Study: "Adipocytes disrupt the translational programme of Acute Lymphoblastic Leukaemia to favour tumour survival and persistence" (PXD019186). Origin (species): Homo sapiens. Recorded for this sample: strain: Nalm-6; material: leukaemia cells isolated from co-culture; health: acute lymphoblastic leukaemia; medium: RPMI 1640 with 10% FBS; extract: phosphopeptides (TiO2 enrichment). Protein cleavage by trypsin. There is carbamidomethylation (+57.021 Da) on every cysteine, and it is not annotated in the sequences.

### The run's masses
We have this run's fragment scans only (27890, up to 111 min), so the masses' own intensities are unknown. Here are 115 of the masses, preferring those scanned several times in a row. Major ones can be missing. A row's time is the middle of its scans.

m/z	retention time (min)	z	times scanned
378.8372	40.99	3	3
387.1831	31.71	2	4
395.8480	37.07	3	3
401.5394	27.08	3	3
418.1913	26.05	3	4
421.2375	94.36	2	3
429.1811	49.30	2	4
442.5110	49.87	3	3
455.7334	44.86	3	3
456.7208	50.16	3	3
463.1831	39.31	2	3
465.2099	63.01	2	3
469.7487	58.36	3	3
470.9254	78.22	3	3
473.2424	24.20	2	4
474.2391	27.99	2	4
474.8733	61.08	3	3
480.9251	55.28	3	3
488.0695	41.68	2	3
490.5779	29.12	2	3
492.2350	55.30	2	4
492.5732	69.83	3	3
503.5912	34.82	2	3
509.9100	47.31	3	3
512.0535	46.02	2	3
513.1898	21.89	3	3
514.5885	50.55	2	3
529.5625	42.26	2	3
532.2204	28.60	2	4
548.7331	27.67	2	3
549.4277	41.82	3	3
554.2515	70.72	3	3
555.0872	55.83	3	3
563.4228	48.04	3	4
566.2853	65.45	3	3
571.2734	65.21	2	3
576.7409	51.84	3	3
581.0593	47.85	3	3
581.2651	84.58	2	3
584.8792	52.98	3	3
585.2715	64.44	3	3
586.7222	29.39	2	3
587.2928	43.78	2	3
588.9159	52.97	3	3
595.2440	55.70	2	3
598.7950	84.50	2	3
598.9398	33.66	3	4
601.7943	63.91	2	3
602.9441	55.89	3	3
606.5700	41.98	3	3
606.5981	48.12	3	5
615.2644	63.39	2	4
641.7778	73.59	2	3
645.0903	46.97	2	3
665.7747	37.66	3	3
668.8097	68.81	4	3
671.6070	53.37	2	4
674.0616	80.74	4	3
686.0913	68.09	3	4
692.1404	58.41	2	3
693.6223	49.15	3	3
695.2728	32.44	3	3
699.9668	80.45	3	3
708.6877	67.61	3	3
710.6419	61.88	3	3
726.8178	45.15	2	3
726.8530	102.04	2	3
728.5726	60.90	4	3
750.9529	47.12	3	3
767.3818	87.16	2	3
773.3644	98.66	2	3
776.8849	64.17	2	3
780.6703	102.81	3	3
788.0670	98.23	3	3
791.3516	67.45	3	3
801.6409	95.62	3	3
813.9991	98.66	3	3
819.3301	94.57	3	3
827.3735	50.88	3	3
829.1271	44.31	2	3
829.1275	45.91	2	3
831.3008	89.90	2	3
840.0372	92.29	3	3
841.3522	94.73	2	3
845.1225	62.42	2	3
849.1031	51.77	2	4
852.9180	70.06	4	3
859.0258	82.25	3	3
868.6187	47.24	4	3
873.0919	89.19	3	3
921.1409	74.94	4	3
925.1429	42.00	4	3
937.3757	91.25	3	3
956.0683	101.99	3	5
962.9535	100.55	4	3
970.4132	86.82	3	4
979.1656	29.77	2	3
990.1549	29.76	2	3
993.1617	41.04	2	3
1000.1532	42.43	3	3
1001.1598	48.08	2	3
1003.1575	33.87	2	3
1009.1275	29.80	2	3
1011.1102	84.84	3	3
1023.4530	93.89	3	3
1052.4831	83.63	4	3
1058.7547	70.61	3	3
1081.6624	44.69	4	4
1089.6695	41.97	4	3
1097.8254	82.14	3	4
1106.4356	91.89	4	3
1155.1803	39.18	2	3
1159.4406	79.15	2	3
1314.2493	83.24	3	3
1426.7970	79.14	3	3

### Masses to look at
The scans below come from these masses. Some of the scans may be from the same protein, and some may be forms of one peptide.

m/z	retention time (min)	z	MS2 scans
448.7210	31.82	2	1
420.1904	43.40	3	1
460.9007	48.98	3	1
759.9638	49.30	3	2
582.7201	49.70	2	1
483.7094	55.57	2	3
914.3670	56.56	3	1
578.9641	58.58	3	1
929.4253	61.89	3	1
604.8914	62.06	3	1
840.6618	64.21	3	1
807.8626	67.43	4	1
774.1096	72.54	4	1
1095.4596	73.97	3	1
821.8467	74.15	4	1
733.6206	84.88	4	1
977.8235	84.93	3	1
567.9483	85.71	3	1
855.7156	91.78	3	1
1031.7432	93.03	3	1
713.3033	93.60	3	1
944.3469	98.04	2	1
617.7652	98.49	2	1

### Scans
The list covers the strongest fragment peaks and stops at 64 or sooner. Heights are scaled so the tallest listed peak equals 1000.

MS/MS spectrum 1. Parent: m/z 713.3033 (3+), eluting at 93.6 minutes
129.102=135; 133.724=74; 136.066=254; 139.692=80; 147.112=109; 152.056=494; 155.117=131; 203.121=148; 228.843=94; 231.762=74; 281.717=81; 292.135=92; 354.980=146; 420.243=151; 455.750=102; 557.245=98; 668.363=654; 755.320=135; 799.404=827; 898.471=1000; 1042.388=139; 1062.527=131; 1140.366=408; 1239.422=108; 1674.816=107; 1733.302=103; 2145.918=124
Plausible peptides: unidentified

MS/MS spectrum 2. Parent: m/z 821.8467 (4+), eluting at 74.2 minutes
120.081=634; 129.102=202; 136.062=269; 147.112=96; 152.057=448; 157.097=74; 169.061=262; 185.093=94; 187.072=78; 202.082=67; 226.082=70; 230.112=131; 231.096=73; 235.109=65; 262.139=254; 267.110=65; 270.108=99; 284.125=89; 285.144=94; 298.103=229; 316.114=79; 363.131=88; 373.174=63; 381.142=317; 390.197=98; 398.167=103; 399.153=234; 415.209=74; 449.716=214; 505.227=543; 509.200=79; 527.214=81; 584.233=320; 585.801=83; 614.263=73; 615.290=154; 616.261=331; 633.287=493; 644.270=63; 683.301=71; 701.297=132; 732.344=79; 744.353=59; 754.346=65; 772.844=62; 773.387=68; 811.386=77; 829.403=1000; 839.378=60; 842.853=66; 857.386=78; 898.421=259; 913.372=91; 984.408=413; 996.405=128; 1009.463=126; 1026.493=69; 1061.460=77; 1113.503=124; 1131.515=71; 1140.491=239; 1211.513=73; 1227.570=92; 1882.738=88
Plausible peptides:
  EGETQGVAFEHESPADFQNSQS[Phospho]PVQDQDK - very high
Peak annotations: 829.403 = y7, 120.081 = imm. F, 505.227 = y4, 633.287 = y5, 616.261 = y5-NH3, 584.233 = b6-H2O, 169.061 = b2-H2O, 898.421 = y8-H3PO4, 262.139 = y2, 399.153 = b4-H2O, 298.103 = b3-H2O, 449.716 = y8-H3PO4^2, 129.102 = y1-H2O, 701.297 = b7, 230.112 = int. TQ, 996.405 = y8, 1113.503 = y10-H3PO4, 390.197 = y3, 147.112 = y1, 185.093 = int. SP, 1227.570 = y11-H3PO4, 284.125 = int. PAD, 527.214 = b5-H2O, 732.344 = y6, 316.114 = b3, 187.072 = b2, 811.386 = y7-H2O, 157.097 = int. GV, 415.209 = y7^2, 231.096 = int. ET, 1211.513 = y10, 683.301 = b7-H2O, 1026.493 = y9-H3PO4, 202.082 = int. NS, 842.853 = b16^2, 754.346 = b8-H2O, 267.110 = int. EH, 373.174 = y3-NH3

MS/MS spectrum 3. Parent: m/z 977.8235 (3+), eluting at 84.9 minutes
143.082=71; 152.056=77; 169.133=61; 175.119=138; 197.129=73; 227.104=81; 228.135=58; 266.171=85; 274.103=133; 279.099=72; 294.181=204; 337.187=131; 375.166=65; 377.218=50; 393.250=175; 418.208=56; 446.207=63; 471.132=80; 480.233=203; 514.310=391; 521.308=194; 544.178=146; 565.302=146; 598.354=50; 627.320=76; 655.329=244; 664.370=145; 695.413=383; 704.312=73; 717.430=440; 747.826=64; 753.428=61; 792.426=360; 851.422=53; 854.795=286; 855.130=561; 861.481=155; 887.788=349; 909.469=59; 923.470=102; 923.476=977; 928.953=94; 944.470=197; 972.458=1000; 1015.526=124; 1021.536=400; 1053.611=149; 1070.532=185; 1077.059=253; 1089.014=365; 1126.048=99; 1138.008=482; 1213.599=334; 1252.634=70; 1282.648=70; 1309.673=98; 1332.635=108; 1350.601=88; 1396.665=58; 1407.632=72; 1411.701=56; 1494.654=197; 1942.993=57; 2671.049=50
Plausible peptides:
  AAEPPVVQPVPPAALSGPSGEEGLS[Phospho]PGGKR - high
Peak annotations: 972.458 = y20^2, 923.476 = y20-H3PO4^2, 1021.536 = y22-H3PO4^2, 514.310 = y5, 792.426 = b8, 655.329 = y14-H3PO4^2, 294.181 = int. PPV, 1494.654 = y15, 521.308 = int. PPVVQ, 1070.532 = y22^2, 393.250 = int. PPVV, 565.302 = b6, 664.370 = b7, 175.119 = y1, 274.103 = int. SGE, 337.187 = int. PPAA, 1126.048 = y23-NH3^2, 1309.673 = y14-H3PO4, 1350.601 = y13, 227.104 = int. EP, 704.312 = y14^2, 197.129 = int. PV, 1407.632 = y14, 143.082 = b2, 1252.634 = y13-H3PO4, 747.826 = y15^2, 169.133 = int. PV-CO, 753.428 = y8-H3PO4, 228.135 = int. VQ, 1396.665 = y15-H3PO4, 851.422 = y8, 377.218 = y8-H3PO4^2

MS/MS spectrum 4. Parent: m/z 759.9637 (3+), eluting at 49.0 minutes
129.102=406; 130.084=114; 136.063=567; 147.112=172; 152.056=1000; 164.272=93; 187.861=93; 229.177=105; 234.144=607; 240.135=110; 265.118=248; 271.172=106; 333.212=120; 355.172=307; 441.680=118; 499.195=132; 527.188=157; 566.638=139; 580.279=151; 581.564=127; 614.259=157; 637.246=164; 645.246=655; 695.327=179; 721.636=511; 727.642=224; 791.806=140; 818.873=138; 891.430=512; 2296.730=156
Plausible peptides:
  EYDHMNGSRES[Phospho]PVDCSVSK selected as M+1 - moderate
  EYDHMNGS[Phospho]RESPVDCSVSK selected as M+1 - very low
Too few site-determining ions to place the modification firmly.
Peak annotations (best match): 234.144 = y2, 891.430 = y8, 129.102 = y1-H2O, 265.118 = a2, 695.327 = y13-H3PO4^2, 147.112 = y1, 527.188 = b4-H2O, 580.279 = y5, 791.806 = b13^2, 333.212 = y3, 130.084 = y1-NH3

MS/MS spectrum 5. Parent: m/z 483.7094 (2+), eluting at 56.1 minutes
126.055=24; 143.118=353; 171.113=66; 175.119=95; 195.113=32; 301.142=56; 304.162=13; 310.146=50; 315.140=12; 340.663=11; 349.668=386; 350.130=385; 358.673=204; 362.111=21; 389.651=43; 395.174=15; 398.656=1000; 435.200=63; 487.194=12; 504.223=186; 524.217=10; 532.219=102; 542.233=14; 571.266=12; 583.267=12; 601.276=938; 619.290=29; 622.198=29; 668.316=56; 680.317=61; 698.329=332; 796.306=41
Plausible peptides:
  GLPPS[Phospho]MER - very high
Peak annotations: 398.656 = y6^2, 601.276 = y5-H3PO4, 349.668 = y6-H3PO4^2, 350.130 = y5^2, 143.118 = a2, 698.329 = y6-H3PO4, 504.223 = y4-H3PO4, 532.219 = b5, 175.119 = y1, 171.113 = b2, 435.200 = y3, 301.142 = y5-H3PO4^2, 389.651 = y6-H2O^2, 796.306 = y6, 195.113 = int. PP, 622.198 = int. PPS[Phospho]ME, 362.111 = int. PPS[Phospho], 304.162 = y2

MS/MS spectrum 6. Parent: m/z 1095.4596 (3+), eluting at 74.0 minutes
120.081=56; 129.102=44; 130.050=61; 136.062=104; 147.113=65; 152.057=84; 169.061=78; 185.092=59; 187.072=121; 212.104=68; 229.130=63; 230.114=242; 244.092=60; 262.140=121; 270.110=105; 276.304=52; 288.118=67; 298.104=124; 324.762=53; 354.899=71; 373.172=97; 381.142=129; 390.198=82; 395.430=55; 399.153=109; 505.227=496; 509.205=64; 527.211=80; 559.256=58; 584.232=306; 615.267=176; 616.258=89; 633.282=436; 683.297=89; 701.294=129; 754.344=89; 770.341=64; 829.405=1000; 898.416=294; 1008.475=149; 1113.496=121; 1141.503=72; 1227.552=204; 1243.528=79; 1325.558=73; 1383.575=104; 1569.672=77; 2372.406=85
The same neutral mass as scan 2, at another charge and at about the same time. Recurring here: that scan's b2, y1, y2, y3, y4, y5 and y7.
Plausible peptides:
  EGETQGVAFEHESPADFQNSQS[Phospho]PVQDQDK - high
Peak annotations: 829.405 = y7, 505.227 = y4, 633.282 = y5, 584.232 = b6-H2O, 898.416 = y8-H3PO4, 230.114 = int. TQ, 1227.552 = y11-H3PO4, 615.267 = y5-H2O, 701.294 = b13^2, 298.104 = b3-H2O, 187.072 = b2, 262.140 = y2, 399.153 = b4-H2O, 1383.575 = b13-H2O, 373.172 = y3-NH3, 683.297 = b7-H2O, 616.258 = y5-NH3, 754.344 = b8-H2O, 390.198 = y3, 527.211 = b5-H2O, 1243.528 = y22-H3PO4^2, 169.061 = b2-H2O, 1569.672 = b15, 1325.558 = y11, 212.104 = int. TQ-H2O, 288.118 = a3, 147.113 = y1, 244.092 = int. QD, 185.092 = int. SP, 120.081 = imm. F, 129.102 = y1-H2O

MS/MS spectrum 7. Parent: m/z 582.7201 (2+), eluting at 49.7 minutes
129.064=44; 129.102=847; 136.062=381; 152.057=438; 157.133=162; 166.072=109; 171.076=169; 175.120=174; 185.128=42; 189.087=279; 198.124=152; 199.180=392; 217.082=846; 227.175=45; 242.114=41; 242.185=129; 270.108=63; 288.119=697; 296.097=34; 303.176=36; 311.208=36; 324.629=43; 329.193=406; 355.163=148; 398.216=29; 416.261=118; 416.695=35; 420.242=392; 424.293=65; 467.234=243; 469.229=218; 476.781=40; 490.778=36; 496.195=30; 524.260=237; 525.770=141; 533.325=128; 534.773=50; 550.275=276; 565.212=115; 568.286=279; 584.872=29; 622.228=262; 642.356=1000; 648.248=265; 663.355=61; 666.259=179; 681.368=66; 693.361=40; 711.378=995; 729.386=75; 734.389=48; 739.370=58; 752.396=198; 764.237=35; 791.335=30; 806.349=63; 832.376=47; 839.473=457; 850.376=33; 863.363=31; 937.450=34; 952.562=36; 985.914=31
Plausible peptides:
  TDALTS[Phospho]S[Phospho]PGR - moderate
  TDALT[Phospho]SS[Phospho]PGR - very low
Too few site-determining ions to place the modification firmly.
Peak annotations (best match): 217.082 = b2, 288.119 = b3, 329.193 = y3, 189.087 = a2, 666.259 = y6-H3PO4, 175.120 = y1, 565.212 = y5-H3PO4, 270.108 = b3-H2O, 764.237 = y6, 850.376 = y8-H3PO4, 496.195 = y4, 398.216 = y4-H3PO4

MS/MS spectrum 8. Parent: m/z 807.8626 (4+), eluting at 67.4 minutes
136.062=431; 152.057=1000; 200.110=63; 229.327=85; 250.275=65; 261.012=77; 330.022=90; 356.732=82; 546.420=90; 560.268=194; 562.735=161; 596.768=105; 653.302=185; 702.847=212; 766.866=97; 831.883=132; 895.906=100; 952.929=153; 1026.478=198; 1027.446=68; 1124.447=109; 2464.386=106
Plausible peptides:
  VDLHTSGEHSELVQEENLSPGTQT[Phospho]PSNDK - moderate
  VDLHTSGEHSELVQEENLSPGT[Phospho]QTPSNDK - very low
Too few site-determining ions to place the modification firmly.
Peak annotations (best match): 702.847 = b13^2, 1026.478 = y10-H3PO4, 560.268 = y5, 653.302 = b12^2, 562.735 = y10^2, 952.929 = b17^2, 1124.447 = y10, 596.768 = b11^2, 895.906 = b16^2, 766.866 = b14^2

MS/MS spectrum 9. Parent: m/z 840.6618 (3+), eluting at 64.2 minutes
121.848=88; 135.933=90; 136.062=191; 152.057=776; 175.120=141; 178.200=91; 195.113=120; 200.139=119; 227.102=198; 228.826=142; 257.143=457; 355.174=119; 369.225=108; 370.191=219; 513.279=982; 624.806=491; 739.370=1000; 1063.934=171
Plausible peptides:
  EEGPPPPS[Phospho]PDGASS[Phospho]DAEPEPPSGR selected as M+1 - very low
  EEGPPPPS[Phospho]PDGAS[Phospho]SDAEPEPPSGR selected as M+1 - very low
  EEGPPPPSPDGAS[Phospho]S[Phospho]DAEPEPPSGR selected as M+1 - very low
Too few site-determining ions to place the modification firmly.
Peak annotations (best match): 739.370 = y7, 513.279 = y5, 257.143 = y5^2, 370.191 = y7^2, 227.102 = int. EP, 175.120 = y1, 195.113 = int. PP

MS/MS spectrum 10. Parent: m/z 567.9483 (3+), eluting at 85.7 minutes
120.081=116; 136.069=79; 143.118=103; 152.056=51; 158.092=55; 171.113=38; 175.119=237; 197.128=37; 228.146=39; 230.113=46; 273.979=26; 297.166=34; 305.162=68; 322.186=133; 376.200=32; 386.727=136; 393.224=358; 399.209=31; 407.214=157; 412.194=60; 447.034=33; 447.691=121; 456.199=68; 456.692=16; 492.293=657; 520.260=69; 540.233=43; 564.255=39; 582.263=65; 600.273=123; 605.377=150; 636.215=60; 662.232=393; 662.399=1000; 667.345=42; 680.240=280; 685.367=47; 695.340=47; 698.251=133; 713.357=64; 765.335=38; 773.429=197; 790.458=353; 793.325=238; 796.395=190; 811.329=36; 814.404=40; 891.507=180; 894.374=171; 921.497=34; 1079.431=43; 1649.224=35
Plausible peptides:
  RAS[Phospho]DTSLTQGIVAFR - very high
Peak annotations: 662.399 = y6, 492.293 = y4, 393.224 = y3, 790.458 = y7, 680.240 = b6-H2O, 793.325 = b7-H2O, 175.119 = y1, 773.429 = y7-NH3, 891.507 = y8, 894.374 = b8-H2O, 605.377 = y5, 322.186 = y2, 698.251 = b6, 600.273 = b6-H3PO4, 447.691 = b8-H2O^2, 120.081 = imm. F, 143.118 = int. GI-CO, 305.162 = y2-NH3, 713.357 = b7-H3PO4, 412.194 = b4-H3PO4, 158.092 = y1-NH3, 230.113 = int. TQ, 540.233 = b10-H2O^2, 814.404 = b8-H3PO4, 228.146 = b2, 171.113 = int. GI, 811.329 = b7, 297.166 = b3-H3PO4, 376.200 = y3-NH3, 456.692 = b8^2

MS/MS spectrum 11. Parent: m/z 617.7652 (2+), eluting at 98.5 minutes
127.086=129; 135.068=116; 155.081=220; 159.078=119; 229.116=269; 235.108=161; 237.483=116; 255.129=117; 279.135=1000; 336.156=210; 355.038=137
Plausible peptides:
  SFTLDDES[Phospho]LK - low
  SFT[Phospho]LDDESLK - very low
Too few site-determining ions to place the modification firmly.
Peak annotations (best match): 336.156 = b3, 235.108 = b2

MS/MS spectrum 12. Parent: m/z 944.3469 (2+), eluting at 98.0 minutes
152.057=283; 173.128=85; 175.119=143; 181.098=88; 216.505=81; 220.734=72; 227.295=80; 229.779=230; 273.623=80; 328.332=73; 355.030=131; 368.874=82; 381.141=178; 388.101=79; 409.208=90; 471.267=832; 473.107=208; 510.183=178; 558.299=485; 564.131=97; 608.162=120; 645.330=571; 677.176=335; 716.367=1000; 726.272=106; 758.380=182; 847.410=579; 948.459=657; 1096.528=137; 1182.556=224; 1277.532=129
Plausible peptides:
  [Acetyl]-AES[Phospho]S[Phospho]ESFTMASSPAQR - very high
Peak annotations: 716.367 = y7, 471.267 = y4, 948.459 = y9, 847.410 = y8, 645.330 = y6, 558.299 = y5, 1182.556 = y11, 175.119 = y1, 608.162 = b5-H3PO4

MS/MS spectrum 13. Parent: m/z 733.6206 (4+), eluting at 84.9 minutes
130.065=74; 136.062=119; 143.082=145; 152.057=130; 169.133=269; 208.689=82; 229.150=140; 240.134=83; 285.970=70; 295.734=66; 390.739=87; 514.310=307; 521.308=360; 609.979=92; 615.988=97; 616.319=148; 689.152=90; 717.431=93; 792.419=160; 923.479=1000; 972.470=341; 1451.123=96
Plausible peptides:
  AAEPPVVQPVPPAALSGPSGEEGLS[Phospho]PGGKR - low
  AAEPPVVQPVPPAALS[Phospho]GPSGEEGLSPGGKR - very low
  AAEPPVVQPVPPAALSGPS[Phospho]GEEGLSPGGKR - very low
Too few site-determining ions to place the modification firmly.
Peak annotations (best match): 923.479 = y20-H3PO4^2, 521.308 = int. PPVVQ, 972.470 = y20^2, 514.310 = y5, 792.419 = b8, 143.082 = b2, 240.134 = int. PAA

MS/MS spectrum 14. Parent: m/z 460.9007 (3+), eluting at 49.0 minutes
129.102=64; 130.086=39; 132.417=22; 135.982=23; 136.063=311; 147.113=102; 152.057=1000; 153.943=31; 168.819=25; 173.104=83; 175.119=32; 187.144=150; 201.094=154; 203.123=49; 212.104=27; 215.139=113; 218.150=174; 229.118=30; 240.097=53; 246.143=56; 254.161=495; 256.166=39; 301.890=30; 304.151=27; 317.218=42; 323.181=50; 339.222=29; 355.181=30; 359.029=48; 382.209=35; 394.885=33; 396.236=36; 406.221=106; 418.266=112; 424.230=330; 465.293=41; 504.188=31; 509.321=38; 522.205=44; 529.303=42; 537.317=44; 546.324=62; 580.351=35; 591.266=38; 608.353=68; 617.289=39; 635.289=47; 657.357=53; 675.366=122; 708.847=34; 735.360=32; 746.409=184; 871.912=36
Plausible peptides:
  RPS[Phospho]TIAEQTVAK - high
  RPST[Phospho]IAEQTVAK - very low
Too few site-determining ions to place the modification firmly.
Peak annotations (best match): 254.161 = b2, 424.230 = b4-H3PO4, 746.409 = y7, 218.150 = y2, 187.144 = int. TI-CO, 675.366 = y6, 215.139 = int. TI, 418.266 = y4, 147.113 = y1, 608.353 = b6-H3PO4, 129.102 = y1-H2O, 546.324 = y5, 657.357 = y6-H2O, 323.181 = b3-H3PO4, 635.289 = b5, 537.317 = b5-H3PO4, 522.205 = b4, 317.218 = y3, 529.303 = y5-NH3, 130.086 = y1-NH3

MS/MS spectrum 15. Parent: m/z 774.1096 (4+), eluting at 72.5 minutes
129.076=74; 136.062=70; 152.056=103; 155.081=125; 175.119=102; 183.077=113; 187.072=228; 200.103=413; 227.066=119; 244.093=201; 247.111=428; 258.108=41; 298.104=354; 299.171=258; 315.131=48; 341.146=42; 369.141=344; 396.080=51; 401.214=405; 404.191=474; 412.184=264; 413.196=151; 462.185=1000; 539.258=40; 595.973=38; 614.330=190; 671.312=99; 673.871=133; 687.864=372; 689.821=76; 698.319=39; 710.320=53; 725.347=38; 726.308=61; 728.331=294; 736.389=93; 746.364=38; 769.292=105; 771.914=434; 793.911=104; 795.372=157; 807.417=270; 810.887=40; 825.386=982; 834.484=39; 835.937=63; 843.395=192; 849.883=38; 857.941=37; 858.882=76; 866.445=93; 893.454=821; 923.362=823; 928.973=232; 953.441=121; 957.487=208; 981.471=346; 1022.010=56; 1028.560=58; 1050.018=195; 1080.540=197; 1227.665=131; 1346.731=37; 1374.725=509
Plausible peptides:
  AQVLATIHGHAGAFPAAGDAGEGAPGGGSS[Phospho]PER - moderate
  AQVLATIHGHAGAFPAAGDAGEGAPGGGS[Phospho]SPER - very low
Too few site-determining ions to place the modification firmly.
Peak annotations (best match): 462.185 = y9^2, 825.386 = y9-H3PO4, 923.362 = y9, 893.454 = b19^2, 1374.725 = b14, 771.914 = b16^2, 200.103 = b2, 401.214 = y3, 687.864 = b14^2, 728.331 = y8-H3PO4, 412.184 = int. PAAGD, 299.171 = b3, 928.973 = b20^2, 187.072 = int. DA, 957.487 = b21^2, 244.093 = int. AGD, 614.330 = b13^2, 413.196 = y9-H3PO4^2, 1227.665 = b13, 155.081 = int. PG, 953.441 = y11-H3PO4, 183.077 = b2-NH3, 769.292 = y7, 175.119 = y1, 671.312 = y7-H3PO4, 736.389 = b15^2, 835.937 = b18^2, 1028.560 = b10, 1022.010 = b22^2, 315.131 = int. AAGD, 258.108 = int. AGE, 834.484 = b8, 595.973 = b19^3, 1346.731 = a14

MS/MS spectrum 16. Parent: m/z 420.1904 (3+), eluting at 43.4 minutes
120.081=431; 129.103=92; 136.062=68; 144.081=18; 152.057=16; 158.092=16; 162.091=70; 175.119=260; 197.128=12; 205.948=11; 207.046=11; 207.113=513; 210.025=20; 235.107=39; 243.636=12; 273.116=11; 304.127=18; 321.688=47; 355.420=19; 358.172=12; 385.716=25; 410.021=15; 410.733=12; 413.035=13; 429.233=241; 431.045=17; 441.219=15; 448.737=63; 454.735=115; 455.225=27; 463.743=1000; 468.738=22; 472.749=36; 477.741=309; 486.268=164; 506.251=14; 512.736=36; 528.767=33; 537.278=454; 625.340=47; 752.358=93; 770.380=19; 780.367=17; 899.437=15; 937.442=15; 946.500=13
Plausible peptides:
  SFS[Phospho]SQRPVDR - very high
Peak annotations: 463.743 = y8-H3PO4^2, 207.113 = a2, 537.278 = y9-H3PO4^2, 120.081 = imm. F, 175.119 = y1, 429.233 = y7^2, 486.268 = y4, 321.688 = y5^2, 625.340 = y5-NH3, 235.107 = b2, 512.736 = y8^2, 385.716 = y6^2, 304.127 = b3-H3PO4, 158.092 = y1-NH3, 197.128 = int. PV, 243.636 = y4^2, 273.116 = y2-NH3

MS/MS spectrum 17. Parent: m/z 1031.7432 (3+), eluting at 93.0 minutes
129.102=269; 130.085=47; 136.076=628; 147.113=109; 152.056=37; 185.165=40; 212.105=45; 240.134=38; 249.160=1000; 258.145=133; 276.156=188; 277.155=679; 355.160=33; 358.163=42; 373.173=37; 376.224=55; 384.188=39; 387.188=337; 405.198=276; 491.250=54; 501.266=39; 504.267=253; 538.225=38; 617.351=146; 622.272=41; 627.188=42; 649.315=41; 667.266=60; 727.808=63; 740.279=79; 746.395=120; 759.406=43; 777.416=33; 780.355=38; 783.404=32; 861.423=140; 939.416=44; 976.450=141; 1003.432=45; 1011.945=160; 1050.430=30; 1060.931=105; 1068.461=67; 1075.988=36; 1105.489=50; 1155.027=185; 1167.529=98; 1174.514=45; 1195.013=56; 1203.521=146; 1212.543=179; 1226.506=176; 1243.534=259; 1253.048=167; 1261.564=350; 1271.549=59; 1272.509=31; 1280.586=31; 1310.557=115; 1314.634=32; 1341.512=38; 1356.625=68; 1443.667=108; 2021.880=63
Plausible peptides:
  YLVDGTKPNAGS[Phospho]EEIS[Phospho]S[Phospho]EDDELVEEK - moderate
Peak annotations: 249.160 = a2, 277.155 = b2, 136.076 = imm. Y, 387.188 = y3-H2O, 405.198 = y3, 129.102 = y1-H2O, 504.267 = y4, 276.156 = y2, 617.351 = y5, 976.450 = y8, 861.423 = y7, 258.145 = y2-H2O, 746.395 = y6, 147.113 = y1, 1443.667 = b14-H3PO4, 727.808 = y12-H3PO4^2, 376.224 = b3, 491.250 = b4, 1105.489 = y9, 130.085 = y1-NH3, 212.105 = int. PN, 1174.514 = y10-H3PO4, 759.406 = b7-H2O, 358.163 = int. DEL, 649.315 = b6, 1341.512 = y11-H3PO4, 373.173 = int. VDGT, 777.416 = b7, 1314.634 = b13-H3PO4

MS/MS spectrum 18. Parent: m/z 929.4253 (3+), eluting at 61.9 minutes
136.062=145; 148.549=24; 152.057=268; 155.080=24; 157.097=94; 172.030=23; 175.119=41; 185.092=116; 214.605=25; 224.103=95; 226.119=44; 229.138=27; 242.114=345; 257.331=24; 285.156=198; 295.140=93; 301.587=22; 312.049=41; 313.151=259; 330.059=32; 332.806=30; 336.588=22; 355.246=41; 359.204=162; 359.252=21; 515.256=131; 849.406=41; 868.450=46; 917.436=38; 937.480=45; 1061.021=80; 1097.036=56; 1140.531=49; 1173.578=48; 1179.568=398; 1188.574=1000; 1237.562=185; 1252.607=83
Plausible peptides:
  SPGAPSAGEAEARPSPSTTPLPDSS[Phospho]PSR - moderate
  SPGAPSAGEAEARPSPSTTPLPDS[Phospho]SPSR - very low
Too few site-determining ions to place the modification firmly.
Peak annotations (best match): 1188.574 = y24-H3PO4^2, 242.114 = b3, 313.151 = b4, 285.156 = a4, 359.204 = y3, 515.256 = y5-H3PO4, 185.092 = b2, 224.103 = b3-H2O, 157.097 = a2, 295.140 = b4-H2O, 1252.607 = y26-H3PO4^2, 1061.021 = y21-H3PO4^2, 937.480 = y9-H3PO4, 226.119 = int. PGA, 175.119 = y1, 155.080 = int. PG

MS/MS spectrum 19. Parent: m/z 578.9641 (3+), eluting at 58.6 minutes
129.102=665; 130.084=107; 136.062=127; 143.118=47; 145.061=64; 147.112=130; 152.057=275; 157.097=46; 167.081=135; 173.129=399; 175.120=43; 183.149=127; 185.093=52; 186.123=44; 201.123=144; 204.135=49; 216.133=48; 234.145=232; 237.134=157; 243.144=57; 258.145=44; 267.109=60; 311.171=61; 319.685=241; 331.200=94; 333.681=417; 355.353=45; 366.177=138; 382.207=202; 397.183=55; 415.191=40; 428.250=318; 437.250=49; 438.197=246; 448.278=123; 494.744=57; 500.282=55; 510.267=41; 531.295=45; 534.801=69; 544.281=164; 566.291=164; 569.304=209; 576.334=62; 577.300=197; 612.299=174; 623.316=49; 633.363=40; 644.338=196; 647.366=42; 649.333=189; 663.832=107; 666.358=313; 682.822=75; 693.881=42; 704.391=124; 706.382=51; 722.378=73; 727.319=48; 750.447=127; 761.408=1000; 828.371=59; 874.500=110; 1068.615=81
Plausible peptides:
  SGLNKS[Phospho]PPLGGAQTISK - very high
Peak annotations: 761.408 = y8, 129.102 = y1-H2O, 333.681 = b7-H3PO4^2, 666.358 = b7-H3PO4, 234.145 = y2, 569.304 = b6-H3PO4, 382.207 = b8-H3PO4^2, 147.112 = y1, 704.391 = y7, 448.278 = y4, 874.500 = y9, 1068.615 = y11, 534.801 = y11^2, 145.061 = b2, 576.334 = y5, 500.282 = b5, 216.133 = y2-H2O, 531.295 = b12-H3PO4^2, 258.145 = b3, 647.366 = y6, 633.363 = y13-H3PO4^2

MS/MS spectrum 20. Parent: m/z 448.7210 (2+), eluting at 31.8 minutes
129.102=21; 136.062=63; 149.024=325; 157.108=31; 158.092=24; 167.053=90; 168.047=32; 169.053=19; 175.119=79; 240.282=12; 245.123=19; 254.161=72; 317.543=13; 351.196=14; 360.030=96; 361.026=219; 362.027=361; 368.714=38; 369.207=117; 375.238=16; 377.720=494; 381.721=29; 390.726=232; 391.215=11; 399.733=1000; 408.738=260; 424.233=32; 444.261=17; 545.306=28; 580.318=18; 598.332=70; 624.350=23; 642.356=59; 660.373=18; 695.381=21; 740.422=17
Plausible peptides:
  RPTS[Phospho]LSR - moderate
  RPT[Phospho]SLSR - very low
Too few site-determining ions to place the modification firmly.
Peak annotations (best match): 399.733 = precursor-H3PO4^2, 175.119 = y1, 254.161 = b2, 642.356 = y6-H3PO4, 424.233 = b4-H3PO4, 157.108 = y1-H2O, 545.306 = y5-H3PO4, 158.092 = y1-NH3, 624.350 = b6-H3PO4, 245.123 = y2-NH3, 444.261 = y4-H3PO4, 375.238 = y3

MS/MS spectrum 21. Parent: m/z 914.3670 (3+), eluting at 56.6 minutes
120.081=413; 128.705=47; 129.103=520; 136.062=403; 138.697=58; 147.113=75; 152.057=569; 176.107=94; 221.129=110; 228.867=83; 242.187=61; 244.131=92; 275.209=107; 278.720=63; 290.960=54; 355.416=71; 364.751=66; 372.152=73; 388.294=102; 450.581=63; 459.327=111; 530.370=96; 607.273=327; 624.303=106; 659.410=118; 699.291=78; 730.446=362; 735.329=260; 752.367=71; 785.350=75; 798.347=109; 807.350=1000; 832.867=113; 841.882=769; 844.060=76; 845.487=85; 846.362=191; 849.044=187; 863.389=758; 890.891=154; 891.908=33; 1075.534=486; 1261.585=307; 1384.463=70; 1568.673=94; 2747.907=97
Plausible peptides:
  FTDKDQQPS[Phospho]GS[Phospho]EGEDDDAEAALKK - very high
Peak annotations: 863.389 = b7, 129.103 = y1-H2O, 1075.534 = y10, 120.081 = imm. F, 730.446 = y7, 607.273 = b5, 1261.585 = y12, 735.329 = b6, 846.362 = b7-NH3, 659.410 = y6, 459.327 = y4, 221.129 = a2, 275.209 = y2, 388.294 = y3, 530.370 = y5, 244.131 = int. DK, 845.487 = y8, 147.113 = y1, 372.152 = int. DQQ, 242.187 = int. LK

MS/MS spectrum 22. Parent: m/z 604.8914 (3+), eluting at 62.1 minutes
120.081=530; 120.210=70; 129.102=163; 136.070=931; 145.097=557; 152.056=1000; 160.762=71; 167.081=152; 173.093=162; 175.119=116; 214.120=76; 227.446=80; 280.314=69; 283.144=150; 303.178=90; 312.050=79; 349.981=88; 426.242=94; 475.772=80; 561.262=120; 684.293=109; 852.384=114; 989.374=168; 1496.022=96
Plausible peptides:
  TAFYNEDDS[Phospho]EEEQR - moderate
  TAFY[Phospho]NEDDSEEEQR - very low
Too few site-determining ions to place the modification firmly.
Peak annotations (best match): 145.097 = a2, 120.081 = imm. F, 989.374 = y8-H3PO4, 173.093 = b2, 561.262 = y4, 175.119 = y1, 303.178 = y2

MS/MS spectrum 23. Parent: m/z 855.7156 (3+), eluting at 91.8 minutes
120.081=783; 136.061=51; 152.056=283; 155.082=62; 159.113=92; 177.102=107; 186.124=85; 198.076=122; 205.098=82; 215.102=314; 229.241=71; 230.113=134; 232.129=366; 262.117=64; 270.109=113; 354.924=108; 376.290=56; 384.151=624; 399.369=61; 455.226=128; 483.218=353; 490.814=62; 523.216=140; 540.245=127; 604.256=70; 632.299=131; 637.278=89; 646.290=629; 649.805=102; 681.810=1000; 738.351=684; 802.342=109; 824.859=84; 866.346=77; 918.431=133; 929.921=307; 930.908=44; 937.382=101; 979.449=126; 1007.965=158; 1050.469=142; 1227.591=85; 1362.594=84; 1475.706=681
Plausible peptides: unknown

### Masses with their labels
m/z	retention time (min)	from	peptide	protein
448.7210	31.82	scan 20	RPTS[Phospho]LSR (site uncertain)	ARHGAP45
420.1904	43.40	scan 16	SFS[Phospho]SQRPVDR	PRRC2C
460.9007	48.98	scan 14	RPS[Phospho]TIAEQTVAK (site uncertain)	SIK2
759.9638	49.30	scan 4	EYDHMNGSRES[Phospho]PVDCSVSK selected as M+1 (site uncertain)	FLI1
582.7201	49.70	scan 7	TDALTS[Phospho]S[Phospho]PGR (site uncertain)	MCM2
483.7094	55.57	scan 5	GLPPS[Phospho]MER	RBMX
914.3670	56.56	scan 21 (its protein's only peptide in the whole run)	FTDKDQQPS[Phospho]GS[Phospho]EGEDDDAEAALKK	THUMPD1 (rests on one peptide)
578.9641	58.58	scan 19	SGLNKS[Phospho]PPLGGAQTISK	FLI1
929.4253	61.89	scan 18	SPGAPSAGEAEARPSPSTTPLPDSS[Phospho]PSR (site uncertain)	NHSL1 (or a close relative)
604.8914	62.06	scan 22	TAFYNEDDS[Phospho]EEEQR (site uncertain)	PHIP
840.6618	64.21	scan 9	EEGPPPPS[Phospho]PDGASS[Phospho]DAEPEPPSGR selected as M+1 (only a guess)	SMC4, if the peptide is right
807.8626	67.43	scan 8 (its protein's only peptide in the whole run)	VDLHTSGEHSELVQEENLSPGTQT[Phospho]PSNDK (site uncertain)	ZNF281 (rests on one peptide)
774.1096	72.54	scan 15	AQVLATIHGHAGAFPAAGDAGEGAPGGGSS[Phospho]PER (site uncertain)	PROSER2
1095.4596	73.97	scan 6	EGETQGVAFEHESPADFQNSQS[Phospho]PVQDQDK	RBM6
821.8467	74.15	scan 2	EGETQGVAFEHESPADFQNSQS[Phospho]PVQDQDK	RBM6
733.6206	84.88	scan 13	AAEPPVVQPVPPAALSGPSGEEGLS[Phospho]PGGKR (only a guess)	KDM6B, if the peptide is right
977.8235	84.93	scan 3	AAEPPVVQPVPPAALSGPSGEEGLS[Phospho]PGGKR	KDM6B
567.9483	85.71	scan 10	RAS[Phospho]DTSLTQGIVAFR	SIK2
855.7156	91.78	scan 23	unknown	-
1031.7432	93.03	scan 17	YLVDGTKPNAGS[Phospho]EEIS[Phospho]S[Phospho]EDDELVEEK (uncertain)	AATF, if the peptide is right
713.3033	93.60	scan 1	unknown	-
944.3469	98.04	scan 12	[Acetyl]-AES[Phospho]S[Phospho]ESFTMASSPAQR	MCM2
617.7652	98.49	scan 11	SFTLDDES[Phospho]LK (uncertain)	PROSER2, if the peptide is right

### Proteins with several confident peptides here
- Scans 4 and 19: 2 peptides of Friend leukemia integration 1 transcription factor (FLI1, Q01543). These scans cover residues 69-87 and 236-252 of its 452 residues.
- Scans 7 and 12: 2 peptides of DNA replication licensing factor MCM2 (MCM2, P49736). These scans cover residues 2-17 and 35-44 of its 904 residues.
- Scans 10 and 14: 2 peptides of Serine/threonine-protein kinase SIK2 (SIK2, Q9H0K1). These scans cover residues 356-367 and 585-599 of its 926 residues.